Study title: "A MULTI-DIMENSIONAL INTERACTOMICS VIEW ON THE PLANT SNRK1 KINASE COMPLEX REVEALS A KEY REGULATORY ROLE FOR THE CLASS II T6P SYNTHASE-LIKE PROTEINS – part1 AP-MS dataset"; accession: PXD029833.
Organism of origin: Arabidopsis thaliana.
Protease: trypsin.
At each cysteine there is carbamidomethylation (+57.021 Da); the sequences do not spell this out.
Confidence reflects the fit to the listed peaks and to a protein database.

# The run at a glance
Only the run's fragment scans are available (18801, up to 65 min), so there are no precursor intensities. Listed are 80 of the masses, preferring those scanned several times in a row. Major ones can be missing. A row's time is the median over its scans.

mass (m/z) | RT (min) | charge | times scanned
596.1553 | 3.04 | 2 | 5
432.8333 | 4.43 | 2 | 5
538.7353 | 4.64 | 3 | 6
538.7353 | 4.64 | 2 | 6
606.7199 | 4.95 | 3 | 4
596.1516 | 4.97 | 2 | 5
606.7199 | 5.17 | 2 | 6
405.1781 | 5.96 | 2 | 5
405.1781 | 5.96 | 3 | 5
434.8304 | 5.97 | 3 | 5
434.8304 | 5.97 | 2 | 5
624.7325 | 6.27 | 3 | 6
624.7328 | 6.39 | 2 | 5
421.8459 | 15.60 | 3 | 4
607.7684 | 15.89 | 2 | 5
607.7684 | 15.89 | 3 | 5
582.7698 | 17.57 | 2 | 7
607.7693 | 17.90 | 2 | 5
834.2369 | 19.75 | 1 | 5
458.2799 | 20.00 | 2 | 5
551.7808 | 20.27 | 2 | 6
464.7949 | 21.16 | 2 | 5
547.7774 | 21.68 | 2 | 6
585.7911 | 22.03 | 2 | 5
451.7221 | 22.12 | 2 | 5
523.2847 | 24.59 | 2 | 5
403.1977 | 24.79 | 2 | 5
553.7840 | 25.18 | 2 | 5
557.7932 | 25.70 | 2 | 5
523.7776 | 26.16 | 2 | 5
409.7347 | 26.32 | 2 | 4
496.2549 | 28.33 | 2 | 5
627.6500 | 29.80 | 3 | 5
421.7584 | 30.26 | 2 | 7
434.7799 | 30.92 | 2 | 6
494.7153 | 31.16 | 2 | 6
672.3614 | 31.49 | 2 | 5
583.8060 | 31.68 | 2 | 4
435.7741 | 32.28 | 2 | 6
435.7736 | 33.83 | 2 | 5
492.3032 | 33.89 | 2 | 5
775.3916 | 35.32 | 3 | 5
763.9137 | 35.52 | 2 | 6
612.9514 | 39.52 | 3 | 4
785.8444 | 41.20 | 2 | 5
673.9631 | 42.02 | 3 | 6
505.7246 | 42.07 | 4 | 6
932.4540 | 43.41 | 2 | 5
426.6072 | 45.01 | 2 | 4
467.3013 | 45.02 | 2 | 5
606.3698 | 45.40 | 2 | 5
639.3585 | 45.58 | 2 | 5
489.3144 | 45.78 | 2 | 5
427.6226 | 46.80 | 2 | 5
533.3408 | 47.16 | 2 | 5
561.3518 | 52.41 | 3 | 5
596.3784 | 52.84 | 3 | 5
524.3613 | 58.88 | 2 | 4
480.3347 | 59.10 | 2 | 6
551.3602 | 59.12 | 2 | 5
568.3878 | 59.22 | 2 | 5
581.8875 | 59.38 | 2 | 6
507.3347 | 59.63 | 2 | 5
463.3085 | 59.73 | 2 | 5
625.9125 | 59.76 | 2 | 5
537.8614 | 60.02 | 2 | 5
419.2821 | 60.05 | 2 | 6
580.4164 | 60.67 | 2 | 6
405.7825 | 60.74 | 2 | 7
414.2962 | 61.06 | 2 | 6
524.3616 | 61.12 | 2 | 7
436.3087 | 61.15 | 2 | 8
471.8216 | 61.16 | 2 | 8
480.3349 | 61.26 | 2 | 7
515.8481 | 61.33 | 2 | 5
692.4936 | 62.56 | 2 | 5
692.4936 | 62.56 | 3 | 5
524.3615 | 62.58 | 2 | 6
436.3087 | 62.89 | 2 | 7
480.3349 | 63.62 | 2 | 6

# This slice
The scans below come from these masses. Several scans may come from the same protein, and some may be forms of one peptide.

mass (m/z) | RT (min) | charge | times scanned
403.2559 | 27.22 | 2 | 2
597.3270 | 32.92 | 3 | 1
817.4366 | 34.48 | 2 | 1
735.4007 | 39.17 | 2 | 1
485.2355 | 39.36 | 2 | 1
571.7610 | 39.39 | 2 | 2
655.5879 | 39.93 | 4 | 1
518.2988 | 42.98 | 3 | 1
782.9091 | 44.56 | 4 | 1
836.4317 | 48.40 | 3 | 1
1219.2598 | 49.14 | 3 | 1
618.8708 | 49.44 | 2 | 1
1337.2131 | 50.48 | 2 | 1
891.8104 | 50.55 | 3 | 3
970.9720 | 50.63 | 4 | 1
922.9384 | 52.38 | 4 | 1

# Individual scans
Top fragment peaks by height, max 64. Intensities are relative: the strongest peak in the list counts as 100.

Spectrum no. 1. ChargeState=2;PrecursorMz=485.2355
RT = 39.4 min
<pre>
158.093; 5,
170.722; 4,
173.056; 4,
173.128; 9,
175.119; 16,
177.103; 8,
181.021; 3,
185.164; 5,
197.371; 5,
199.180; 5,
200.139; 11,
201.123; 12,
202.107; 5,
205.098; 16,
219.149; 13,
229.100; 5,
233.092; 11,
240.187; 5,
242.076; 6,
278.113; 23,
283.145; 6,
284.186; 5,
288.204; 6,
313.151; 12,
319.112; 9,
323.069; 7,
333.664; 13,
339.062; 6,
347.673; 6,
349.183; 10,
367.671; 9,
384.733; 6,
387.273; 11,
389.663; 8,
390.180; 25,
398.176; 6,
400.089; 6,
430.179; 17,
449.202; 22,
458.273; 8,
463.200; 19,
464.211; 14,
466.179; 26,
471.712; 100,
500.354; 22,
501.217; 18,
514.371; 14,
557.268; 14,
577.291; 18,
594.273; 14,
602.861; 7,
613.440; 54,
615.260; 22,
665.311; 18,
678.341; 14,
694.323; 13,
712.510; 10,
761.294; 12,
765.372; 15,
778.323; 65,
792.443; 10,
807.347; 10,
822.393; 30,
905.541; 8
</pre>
Call: FGSTLDSSR
Conf.: confident, 99%
Fragment matches: {"822.393": "y8", "577.291": "y5", "205.098": "b2", "175.119": "y1", "765.372": "y7", "464.211": "y4", "678.341": "y6", "349.183": "y3", "177.103": "a2", "158.093": "y1-NH3"}

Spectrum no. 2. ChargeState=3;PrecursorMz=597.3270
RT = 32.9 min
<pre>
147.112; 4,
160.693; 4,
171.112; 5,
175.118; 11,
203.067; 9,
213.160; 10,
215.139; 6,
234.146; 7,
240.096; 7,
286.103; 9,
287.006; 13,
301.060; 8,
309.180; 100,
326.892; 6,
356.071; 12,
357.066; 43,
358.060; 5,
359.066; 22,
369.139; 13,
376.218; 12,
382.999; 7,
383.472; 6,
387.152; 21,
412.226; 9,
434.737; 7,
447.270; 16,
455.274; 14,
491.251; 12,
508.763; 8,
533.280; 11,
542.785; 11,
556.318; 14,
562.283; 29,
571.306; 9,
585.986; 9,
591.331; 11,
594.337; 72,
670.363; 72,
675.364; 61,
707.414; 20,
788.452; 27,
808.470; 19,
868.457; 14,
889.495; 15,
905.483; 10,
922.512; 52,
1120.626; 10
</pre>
Call: RQAVTNPTNTIFGSKR
Conf.: confident, 99%
Fragment matches: {"670.363": "b6", "594.337": "y5", "922.512": "y8", "707.414": "y6", "808.470": "y7", "447.270": "y4", "868.457": "b8", "556.318": "b5", "455.274": "b4", "591.331": "precursor-H2O³⁺", "533.280": "b10-H2O²⁺", "175.118": "y1", "1120.626": "y10", "905.483": "y8-NH3", "434.737": "b8²⁺", "215.139": "TI internal", "171.112": "AV internal"}

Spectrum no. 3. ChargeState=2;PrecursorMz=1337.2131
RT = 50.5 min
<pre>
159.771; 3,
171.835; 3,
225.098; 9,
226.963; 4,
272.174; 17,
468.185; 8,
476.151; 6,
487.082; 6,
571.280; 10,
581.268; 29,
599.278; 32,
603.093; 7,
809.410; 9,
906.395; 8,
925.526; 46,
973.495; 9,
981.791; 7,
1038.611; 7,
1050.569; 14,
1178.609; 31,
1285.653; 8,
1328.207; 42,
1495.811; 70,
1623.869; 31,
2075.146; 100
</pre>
Call: HSSSSLPILQQPICSIPLGTWVPR
Conf.: fairly confident, 90%
Fragment matches: {"2075.146": "y18", "1495.811": "y13", "925.526": "y8", "1328.207": "precursor-H2O²⁺", "599.278": "b6", "1178.609": "b11", "1623.869": "y14", "581.268": "b6-H2O", "272.174": "y2", "1050.569": "b10", "571.280": "a6", "809.410": "b8", "225.098": "b2", "468.185": "b5-H2O", "1285.653": "y11", "1038.611": "y9"}

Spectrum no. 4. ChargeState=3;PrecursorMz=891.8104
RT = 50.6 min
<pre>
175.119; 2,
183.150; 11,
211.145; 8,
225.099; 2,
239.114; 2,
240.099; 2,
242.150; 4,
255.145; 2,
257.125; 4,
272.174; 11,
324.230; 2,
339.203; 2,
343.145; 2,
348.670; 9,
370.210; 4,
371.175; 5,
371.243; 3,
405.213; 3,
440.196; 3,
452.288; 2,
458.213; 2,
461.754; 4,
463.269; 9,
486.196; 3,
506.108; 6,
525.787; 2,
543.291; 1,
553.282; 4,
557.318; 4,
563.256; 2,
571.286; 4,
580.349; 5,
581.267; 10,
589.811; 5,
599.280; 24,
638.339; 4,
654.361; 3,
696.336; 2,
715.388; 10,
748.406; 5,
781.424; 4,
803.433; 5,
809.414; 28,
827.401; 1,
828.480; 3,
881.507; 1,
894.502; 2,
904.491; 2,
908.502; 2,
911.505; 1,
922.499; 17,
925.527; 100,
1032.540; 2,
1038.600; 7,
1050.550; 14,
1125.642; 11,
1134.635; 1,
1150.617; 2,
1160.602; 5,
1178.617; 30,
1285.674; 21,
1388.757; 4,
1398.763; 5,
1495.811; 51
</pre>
Same neutral mass as scan 3, at another charge and at about the same time. The peaks in common include that scan's b8, b10, b11, y2, y8, y9, y11 and y13.
Call: HSSSSLPILQQPICSIPLGTWVPR
Conf.: confident, 99%
Fragment matches: {"925.527": "y8", "1495.811": "y13", "1178.617": "b11", "809.414": "b8", "599.280": "b6", "1285.674": "y11", "922.499": "b9", "1050.550": "b10", "272.174": "y2", "1125.642": "y10", "183.150": "LP-CO internal", "581.267": "b6-H2O", "715.388": "y6", "463.269": "y8²⁺", "348.670": "b7²⁺", "211.145": "LP internal", "1038.600": "y9", "803.433": "y14-H2O²⁺", "748.406": "y13²⁺", "1160.602": "b11-H2O", "580.349": "PILQQ internal", "589.811": "b11²⁺", "1398.763": "y12", "371.175": "PIC internal", "461.754": "b9²⁺", "571.286": "a6", "638.339": "b12²⁺", "781.424": "a8", "1388.757": "b13", "370.210": "LQQ internal", "257.125": "QQ internal", "242.150": "LQ internal", "557.318": "y4", "405.213": "b8²⁺", "828.480": "y7", "486.196": "b5", "654.361": "PLGTWV internal", "371.243": "y3", "1150.617": "a11", "339.203": "QPI internal", "452.288": "PILQ internal", "324.230": "LPI internal", "1032.540": "b10-H2O", "908.502": "y8-NH3", "225.099": "b2", "904.491": "b9-H2O", "255.145": "y2-NH3", "525.787": "b10²⁺", "894.502": "a9", "696.336": "b7", "175.119": "y1"}

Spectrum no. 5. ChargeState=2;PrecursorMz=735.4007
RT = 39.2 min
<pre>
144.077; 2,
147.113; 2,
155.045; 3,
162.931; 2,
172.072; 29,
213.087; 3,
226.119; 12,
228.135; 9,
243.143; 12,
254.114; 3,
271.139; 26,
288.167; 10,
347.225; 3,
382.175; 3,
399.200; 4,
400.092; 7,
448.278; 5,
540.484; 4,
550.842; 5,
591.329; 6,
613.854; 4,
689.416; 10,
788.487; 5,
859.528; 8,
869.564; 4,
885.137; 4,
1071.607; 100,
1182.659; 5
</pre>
Call: GNVQPDAVLQTVTK
Conf.: confident, 99%
Fragment matches: {"1071.607": "y10", "172.072": "b2", "271.139": "b3", "226.119": "QP internal", "243.143": "a3", "689.416": "y6", "228.135": "VQ internal", "859.528": "y8", "591.329": "y11-H2O²⁺", "788.487": "y7", "448.278": "y4", "399.200": "b4", "382.175": "b4-NH3", "347.225": "y3", "155.045": "b2-NH3", "213.087": "PD internal", "254.114": "b3-NH3", "144.077": "a2", "147.113": "y1"}

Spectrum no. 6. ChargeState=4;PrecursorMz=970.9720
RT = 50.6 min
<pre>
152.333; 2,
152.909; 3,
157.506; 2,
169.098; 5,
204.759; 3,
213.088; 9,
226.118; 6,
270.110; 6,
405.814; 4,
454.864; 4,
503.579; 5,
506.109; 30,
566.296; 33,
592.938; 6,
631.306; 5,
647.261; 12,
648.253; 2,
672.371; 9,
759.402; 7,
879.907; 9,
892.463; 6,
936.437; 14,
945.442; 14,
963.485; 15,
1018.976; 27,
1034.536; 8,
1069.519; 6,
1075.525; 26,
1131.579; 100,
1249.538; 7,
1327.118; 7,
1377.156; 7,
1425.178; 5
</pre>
Call: HDEHQPFVSGN(deam)GGVVNTIFITGPDMVPAGFSPETLGR
Conf.: leaning, 75%
Other contenders: HDEHQPFVSGNGGVVN(deam)TIFITGPDMVPAGFSPETLGR, doubtful, 5%; anything else, doubtful, 20%
The fragments leave the site open.
Fragment matches under the best match: {"1131.579": "y11", "566.296": "y11²⁺", "1018.976": "b19²⁺", "1075.525": "b20²⁺", "963.485": "y9", "936.437": "b18-H2O²⁺", "945.442": "b18²⁺", "647.261": "b5", "672.371": "y6", "213.088": "PD internal", "879.907": "b17-H2O²⁺", "1034.536": "y10", "759.402": "y7", "1249.538": "b11", "592.938": "b17³⁺", "226.118": "QP internal", "270.110": "GPD internal", "169.098": "PA internal"}

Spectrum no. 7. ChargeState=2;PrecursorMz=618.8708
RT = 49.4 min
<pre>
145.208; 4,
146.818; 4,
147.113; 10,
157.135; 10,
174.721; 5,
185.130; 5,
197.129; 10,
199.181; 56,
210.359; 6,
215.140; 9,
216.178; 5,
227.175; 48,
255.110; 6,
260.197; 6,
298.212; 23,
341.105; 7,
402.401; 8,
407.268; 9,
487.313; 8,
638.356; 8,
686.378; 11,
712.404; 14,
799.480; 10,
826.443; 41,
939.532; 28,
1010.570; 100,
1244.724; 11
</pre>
Call: ILALNASFFLK
Conf.: confident, 99%
Fragment matches: {"1010.570": "y9", "199.181": "a2", "227.175": "b2", "826.443": "y7", "939.532": "y8", "298.212": "b3", "712.404": "y6", "147.113": "y1", "157.135": "LA-CO internal", "407.268": "y3", "260.197": "y2", "185.130": "LA internal"}

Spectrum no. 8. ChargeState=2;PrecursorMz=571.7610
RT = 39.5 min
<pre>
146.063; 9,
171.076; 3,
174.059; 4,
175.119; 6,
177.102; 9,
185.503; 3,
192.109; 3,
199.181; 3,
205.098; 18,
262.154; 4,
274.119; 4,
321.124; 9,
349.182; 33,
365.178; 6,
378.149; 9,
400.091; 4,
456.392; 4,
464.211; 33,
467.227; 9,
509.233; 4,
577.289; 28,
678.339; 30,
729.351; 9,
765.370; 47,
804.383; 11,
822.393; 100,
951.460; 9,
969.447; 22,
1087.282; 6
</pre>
Relative to scan 1, the neutral mass is about 173.05 Da heavier. Shared peaks include that scan's y1, y3, y4, y5, y6, y7 and y8. Moved by the same mass: scan 1's b2 to 378.149 (b3 here).
Call: (ac)-MFGSTLDSSR
Conf.: confident, 99%
Fragment matches: {"822.393": "y8", "765.370": "y7", "464.211": "y4", "349.182": "y3", "678.339": "y6", "577.289": "y5", "969.447": "y9", "205.098": "FG internal", "804.383": "y8-H2O", "378.149": "b3", "146.063": "a1", "321.124": "b2", "951.460": "y9-H2O", "177.102": "FG-CO internal", "175.119": "y1", "174.059": "b1", "262.154": "y2"}

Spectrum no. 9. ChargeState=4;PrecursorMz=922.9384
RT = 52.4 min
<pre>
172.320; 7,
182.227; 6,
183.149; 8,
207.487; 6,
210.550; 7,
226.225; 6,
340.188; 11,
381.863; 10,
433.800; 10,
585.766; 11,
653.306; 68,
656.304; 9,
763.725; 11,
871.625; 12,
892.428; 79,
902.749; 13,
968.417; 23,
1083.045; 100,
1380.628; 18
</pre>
Call: WTEHVPMSPLEGCPTVFQVICNLTPGYHQYK
Conf.: tentative, 60%
Other contenders: anything else, tentative, 40%
Fragment matches: {"1083.045": "y18²⁺", "892.428": "y7", "653.306": "b5", "968.417": "b8", "1380.628": "y11", "340.188": "PLE internal"}

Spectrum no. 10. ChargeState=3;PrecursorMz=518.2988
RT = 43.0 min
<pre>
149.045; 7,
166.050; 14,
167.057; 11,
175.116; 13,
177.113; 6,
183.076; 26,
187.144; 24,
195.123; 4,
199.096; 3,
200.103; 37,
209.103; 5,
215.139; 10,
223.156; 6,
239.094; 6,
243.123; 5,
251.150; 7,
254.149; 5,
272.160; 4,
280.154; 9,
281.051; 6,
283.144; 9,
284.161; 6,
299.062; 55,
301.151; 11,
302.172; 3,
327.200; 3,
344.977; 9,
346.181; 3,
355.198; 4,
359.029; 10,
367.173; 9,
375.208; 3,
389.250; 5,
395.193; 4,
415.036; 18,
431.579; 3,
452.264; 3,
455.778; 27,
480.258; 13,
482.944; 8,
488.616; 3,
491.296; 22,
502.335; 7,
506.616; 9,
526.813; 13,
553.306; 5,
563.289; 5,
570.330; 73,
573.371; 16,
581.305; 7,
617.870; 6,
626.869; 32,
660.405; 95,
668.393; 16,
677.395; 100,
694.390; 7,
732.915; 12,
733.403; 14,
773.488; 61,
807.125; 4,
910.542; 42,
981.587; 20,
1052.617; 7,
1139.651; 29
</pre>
Call: AQTLSAAHISALLTR
Conf.: confident, 99%
Fragment matches: {"677.395": "y13²⁺", "660.405": "y6", "570.330": "y11²⁺", "773.488": "y7", "910.542": "y8", "200.103": "b2", "626.869": "y12²⁺", "1139.651": "y11", "455.778": "y8²⁺", "183.076": "b2-NH3", "187.144": "TL-CO internal", "491.296": "y9²⁺", "981.587": "y9", "573.371": "y5", "668.393": "y13-H2O²⁺", "175.116": "y1", "526.813": "y10²⁺", "732.915": "y14-NH3²⁺", "301.151": "b3", "215.139": "TL internal", "367.173": "SAAH internal", "283.144": "b3-H2O", "251.150": "HI internal", "1052.617": "y10", "502.335": "y4", "617.870": "y12-H2O²⁺", "223.156": "HI-CO internal", "284.161": "TLS-H2O internal", "209.103": "AH internal", "389.250": "y3", "254.149": "LSA-H2O internal", "272.160": "LSA internal", "302.172": "TLS internal"}

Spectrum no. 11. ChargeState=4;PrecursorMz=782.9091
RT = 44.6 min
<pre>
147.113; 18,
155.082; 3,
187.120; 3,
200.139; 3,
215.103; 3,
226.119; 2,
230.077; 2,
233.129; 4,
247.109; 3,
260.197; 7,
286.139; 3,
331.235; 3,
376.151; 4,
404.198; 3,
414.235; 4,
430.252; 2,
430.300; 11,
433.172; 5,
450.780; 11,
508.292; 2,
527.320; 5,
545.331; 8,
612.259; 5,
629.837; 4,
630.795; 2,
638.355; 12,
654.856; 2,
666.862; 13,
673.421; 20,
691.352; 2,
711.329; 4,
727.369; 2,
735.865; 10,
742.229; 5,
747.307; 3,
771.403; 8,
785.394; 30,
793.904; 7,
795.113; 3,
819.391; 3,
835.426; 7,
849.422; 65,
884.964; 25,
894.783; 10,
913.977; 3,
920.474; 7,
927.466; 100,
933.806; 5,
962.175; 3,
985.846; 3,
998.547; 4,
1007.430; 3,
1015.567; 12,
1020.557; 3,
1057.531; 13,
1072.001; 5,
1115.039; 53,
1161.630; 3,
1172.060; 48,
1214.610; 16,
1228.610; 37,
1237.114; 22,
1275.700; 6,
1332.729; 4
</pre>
Call: (pyro)-QYDGSGRPYPRPLVQVGPYDNLKDVALK
Conf.: confident, 99%
Fragment matches: {"927.466": "b17²⁺", "849.422": "b15²⁺", "1115.039": "b20²⁺", "1172.060": "b21²⁺", "1228.610": "b22²⁺", "785.394": "b14²⁺", "673.421": "y6", "147.113": "y1", "666.862": "y12²⁺", "1057.531": "b19²⁺", "638.355": "y11²⁺", "1015.567": "y9", "450.780": "y8²⁺", "430.300": "y4", "735.865": "b13²⁺", "545.331": "y5", "260.197": "y2", "1275.700": "y11", "527.320": "y5-H2O", "433.172": "GPYD internal", "1332.729": "y12", "376.151": "PYD internal", "998.547": "y9-NH3", "629.837": "y11-NH3²⁺", "414.235": "KDVA internal", "1161.630": "y10-NH3", "331.235": "y3", "215.103": "DV internal", "155.082": "GP internal", "819.391": "b22³⁺", "1007.430": "b9", "286.139": "DVA internal", "247.109": "a2", "747.307": "b7", "630.795": "b11²⁺", "508.292": "y9²⁺", "230.077": "DN internal"}

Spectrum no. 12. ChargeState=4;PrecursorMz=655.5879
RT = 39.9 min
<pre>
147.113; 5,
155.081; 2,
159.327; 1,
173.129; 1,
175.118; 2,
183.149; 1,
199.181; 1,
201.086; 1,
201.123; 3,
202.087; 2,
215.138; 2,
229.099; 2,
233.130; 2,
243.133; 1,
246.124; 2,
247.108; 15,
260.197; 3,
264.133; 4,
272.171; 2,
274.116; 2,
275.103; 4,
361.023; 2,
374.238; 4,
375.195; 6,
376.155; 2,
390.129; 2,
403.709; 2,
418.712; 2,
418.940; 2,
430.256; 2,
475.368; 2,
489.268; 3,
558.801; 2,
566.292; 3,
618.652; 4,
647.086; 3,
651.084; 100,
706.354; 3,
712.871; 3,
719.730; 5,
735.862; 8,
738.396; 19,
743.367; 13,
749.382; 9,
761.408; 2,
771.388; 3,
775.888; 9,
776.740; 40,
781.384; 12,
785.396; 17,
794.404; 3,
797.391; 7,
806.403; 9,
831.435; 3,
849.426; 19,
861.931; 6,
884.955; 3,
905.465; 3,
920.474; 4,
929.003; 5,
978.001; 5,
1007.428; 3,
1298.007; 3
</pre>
Call: QYDGSGRPYPRPLVQVGPYDNLK
Conf.: fairly confident, 90%
Fragment matches: {"651.084": "precursor-H2O⁴⁺", "776.740": "y21³⁺", "738.396": "y20³⁺", "849.426": "b15-NH3²⁺", "785.396": "b14-NH3²⁺", "749.382": "y6", "806.403": "y7", "735.862": "b13-NH3²⁺", "375.195": "y6²⁺", "147.113": "y1", "264.133": "a2", "374.238": "y3", "275.103": "b2-NH3", "905.465": "y8", "489.268": "y4", "1007.428": "b9-NH3", "260.197": "y2", "274.116": "b2-H2O", "403.709": "y7²⁺", "390.129": "b3-NH3", "155.081": "GP internal"}

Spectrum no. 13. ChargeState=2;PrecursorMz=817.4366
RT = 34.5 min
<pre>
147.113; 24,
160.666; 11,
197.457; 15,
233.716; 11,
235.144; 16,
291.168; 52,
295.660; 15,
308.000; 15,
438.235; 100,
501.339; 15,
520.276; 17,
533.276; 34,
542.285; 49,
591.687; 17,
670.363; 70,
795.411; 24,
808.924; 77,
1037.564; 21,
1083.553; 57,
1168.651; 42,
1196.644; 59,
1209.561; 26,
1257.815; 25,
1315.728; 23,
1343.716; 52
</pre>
Compared with scan 2, this peptide measures about 156.10 Da lighter. The peaks in common include scan 2's b6. Moved by the same mass: scan 2's y4 to 291.168 (y3 here), y5 to 438.235 (y4 here).
Call: RQAVTNPTNTIFGSK
Conf.: fairly confident, 90%
Fragment matches: {"438.235": "y4", "808.924": "precursor-NH3²⁺", "670.363": "b6", "1196.644": "b11", "1083.553": "b10", "291.168": "y3", "1343.716": "b12", "542.285": "b10²⁺", "1168.651": "a11", "533.276": "b10-H2O²⁺", "147.113": "y1"}

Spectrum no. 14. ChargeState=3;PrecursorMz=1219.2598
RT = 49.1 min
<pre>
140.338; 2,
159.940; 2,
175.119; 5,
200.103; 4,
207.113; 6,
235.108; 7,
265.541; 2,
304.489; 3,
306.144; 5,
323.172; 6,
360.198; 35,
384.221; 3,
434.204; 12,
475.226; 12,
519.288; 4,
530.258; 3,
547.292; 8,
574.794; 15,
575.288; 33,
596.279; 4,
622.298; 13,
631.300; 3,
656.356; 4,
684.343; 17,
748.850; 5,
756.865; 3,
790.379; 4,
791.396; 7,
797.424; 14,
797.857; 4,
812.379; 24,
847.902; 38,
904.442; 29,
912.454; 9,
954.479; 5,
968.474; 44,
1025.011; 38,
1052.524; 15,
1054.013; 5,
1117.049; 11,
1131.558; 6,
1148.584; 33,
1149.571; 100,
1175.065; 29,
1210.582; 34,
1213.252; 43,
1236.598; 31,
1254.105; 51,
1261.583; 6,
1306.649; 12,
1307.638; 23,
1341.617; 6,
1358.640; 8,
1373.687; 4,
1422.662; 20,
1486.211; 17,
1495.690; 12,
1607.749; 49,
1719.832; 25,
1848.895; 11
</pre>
Call: AYAQIHLDDMTVHQALQLGQDASPPYGIFN(deam)GQR
Conf.: confident, 99%
Fragment matches: {"1149.571": "y10", "1254.105": "b23²⁺", "1607.749": "y15", "968.474": "b17²⁺", "1213.252": "precursor-H2O³⁺", "847.902": "b15²⁺", "1025.011": "b18²⁺", "360.198": "y3", "1210.582": "b22²⁺", "575.288": "y10²⁺", "1236.598": "y11", "1175.065": "b21²⁺", "904.442": "b16²⁺", "812.379": "b14²⁺", "1307.638": "y12", "1422.662": "y13", "684.343": "b6", "1052.524": "y9", "797.424": "b7", "622.298": "y5", "475.226": "y4", "434.204": "b4", "1495.690": "b13", "1848.895": "y17", "912.454": "b8", "1358.640": "b12", "547.292": "b5", "235.108": "b2", "207.113": "a2", "1341.617": "b12-NH3", "306.144": "b3", "175.119": "y1", "200.103": "AQ internal", "656.356": "a6", "530.258": "b5-NH3"}

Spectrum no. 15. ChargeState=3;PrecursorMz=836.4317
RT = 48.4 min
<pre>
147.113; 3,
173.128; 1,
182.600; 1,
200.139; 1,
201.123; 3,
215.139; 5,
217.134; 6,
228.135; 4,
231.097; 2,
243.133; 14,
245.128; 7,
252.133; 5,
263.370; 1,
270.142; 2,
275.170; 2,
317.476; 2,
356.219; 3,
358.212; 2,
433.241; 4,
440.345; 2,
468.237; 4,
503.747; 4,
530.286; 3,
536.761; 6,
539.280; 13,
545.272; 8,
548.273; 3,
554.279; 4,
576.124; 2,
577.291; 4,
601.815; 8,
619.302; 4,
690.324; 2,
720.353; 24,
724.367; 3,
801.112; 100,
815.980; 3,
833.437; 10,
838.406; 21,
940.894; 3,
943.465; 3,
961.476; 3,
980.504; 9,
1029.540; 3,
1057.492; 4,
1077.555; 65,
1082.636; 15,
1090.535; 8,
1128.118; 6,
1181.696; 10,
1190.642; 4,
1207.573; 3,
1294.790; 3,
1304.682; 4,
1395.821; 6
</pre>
Call: IELSSTTQTEINLPFITADASGAK
Conf.: confident, 99%
Fragment matches: {"1077.555": "y11", "720.353": "y8", "243.133": "b2", "539.280": "y11²⁺", "833.437": "y9", "980.504": "y10", "1090.535": "b10", "245.128": "PF internal", "217.134": "PF-CO internal", "215.139": "a2", "228.135": "IN internal", "1304.682": "y13", "1190.642": "y12", "619.302": "y7", "433.241": "y5", "147.113": "y1", "548.273": "y6", "961.476": "b9", "530.286": "b5", "356.219": "b3", "943.465": "b9-H2O", "201.123": "y2-NH3", "275.170": "y3", "358.212": "LPF internal", "231.097": "TE internal", "200.139": "y2-H2O"}

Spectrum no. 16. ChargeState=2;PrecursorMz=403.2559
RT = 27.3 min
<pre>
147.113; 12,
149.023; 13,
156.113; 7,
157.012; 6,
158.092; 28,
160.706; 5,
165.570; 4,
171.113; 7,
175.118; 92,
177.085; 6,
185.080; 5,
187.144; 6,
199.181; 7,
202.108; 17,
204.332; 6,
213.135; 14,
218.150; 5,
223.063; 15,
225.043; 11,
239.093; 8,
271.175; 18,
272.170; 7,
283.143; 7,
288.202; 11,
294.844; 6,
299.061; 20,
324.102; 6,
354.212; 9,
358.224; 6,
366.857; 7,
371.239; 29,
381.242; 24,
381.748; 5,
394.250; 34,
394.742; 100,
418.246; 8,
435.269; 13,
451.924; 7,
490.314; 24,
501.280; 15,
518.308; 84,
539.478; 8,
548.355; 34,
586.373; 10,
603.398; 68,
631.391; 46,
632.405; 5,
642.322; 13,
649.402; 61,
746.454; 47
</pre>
Call: no confident match

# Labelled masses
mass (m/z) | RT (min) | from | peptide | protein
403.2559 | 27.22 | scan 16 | unknown | -
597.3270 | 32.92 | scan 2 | RQAVTNPTNTIFGSKR | HSP70-9
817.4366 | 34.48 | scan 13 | RQAVTNPTNTIFGSK | HSP70-9
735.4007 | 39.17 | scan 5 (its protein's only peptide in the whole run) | GNVQPDAVLQTVTK | ATX1 (rests on one peptide)
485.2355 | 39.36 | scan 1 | FGSTLDSSR | SNF4
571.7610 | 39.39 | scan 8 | (ac)-MFGSTLDSSR | SNF4
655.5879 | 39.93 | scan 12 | QYDGSGRPYPRPLVQVGPYDNLK | SNF4
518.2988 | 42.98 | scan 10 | AQTLSAAHISALLTR | O3L3
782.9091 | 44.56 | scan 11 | (pyro)-QYDGSGRPYPRPLVQVGPYDNLKDVALK | SNF4
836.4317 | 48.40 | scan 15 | IELSSTTQTEINLPFITADASGAK | HSP70-9
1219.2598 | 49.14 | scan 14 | AYAQIHLDDMTVHQALQLGQDASPPYGIFN(deam)GQR | SNF4
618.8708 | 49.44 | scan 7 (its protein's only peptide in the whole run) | ILALNASFFLK | FIB1 (rests on one peptide)
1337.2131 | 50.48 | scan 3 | HSSSSLPILQQPICSIPLGTWVPR | SNF4
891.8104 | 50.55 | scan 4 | HSSSSLPILQQPICSIPLGTWVPR | SNF4
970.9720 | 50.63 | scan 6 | HDEHQPFVSGN(deam)GGVVNTIFITGPDMVPAGFSPETLGR (uncertain) | SNF4, if the peptide is right
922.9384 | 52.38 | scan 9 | WTEHVPMSPLEGCPTVFQVICNLTPGYHQYK (uncertain) | SNF4, if the peptide is right

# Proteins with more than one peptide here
- Scans 1, 3, 4, 8, 11, 12 and 14: 6 peptides of Sucrose nonfermenting 4-like protein (SNF4, Q944A6). These scans cover residues 1-10, 252-279, 322-345 and 404-436 of its 487 residues. Scans 6 and 9 may belong here too.
- Scans 2, 13 and 15: 3 peptides of Heat shock 70 kDa protein 9, mitochondrial (HSP70-9, Q8GUM2). These scans cover residues 106-121 and 315-338 of its 682 residues.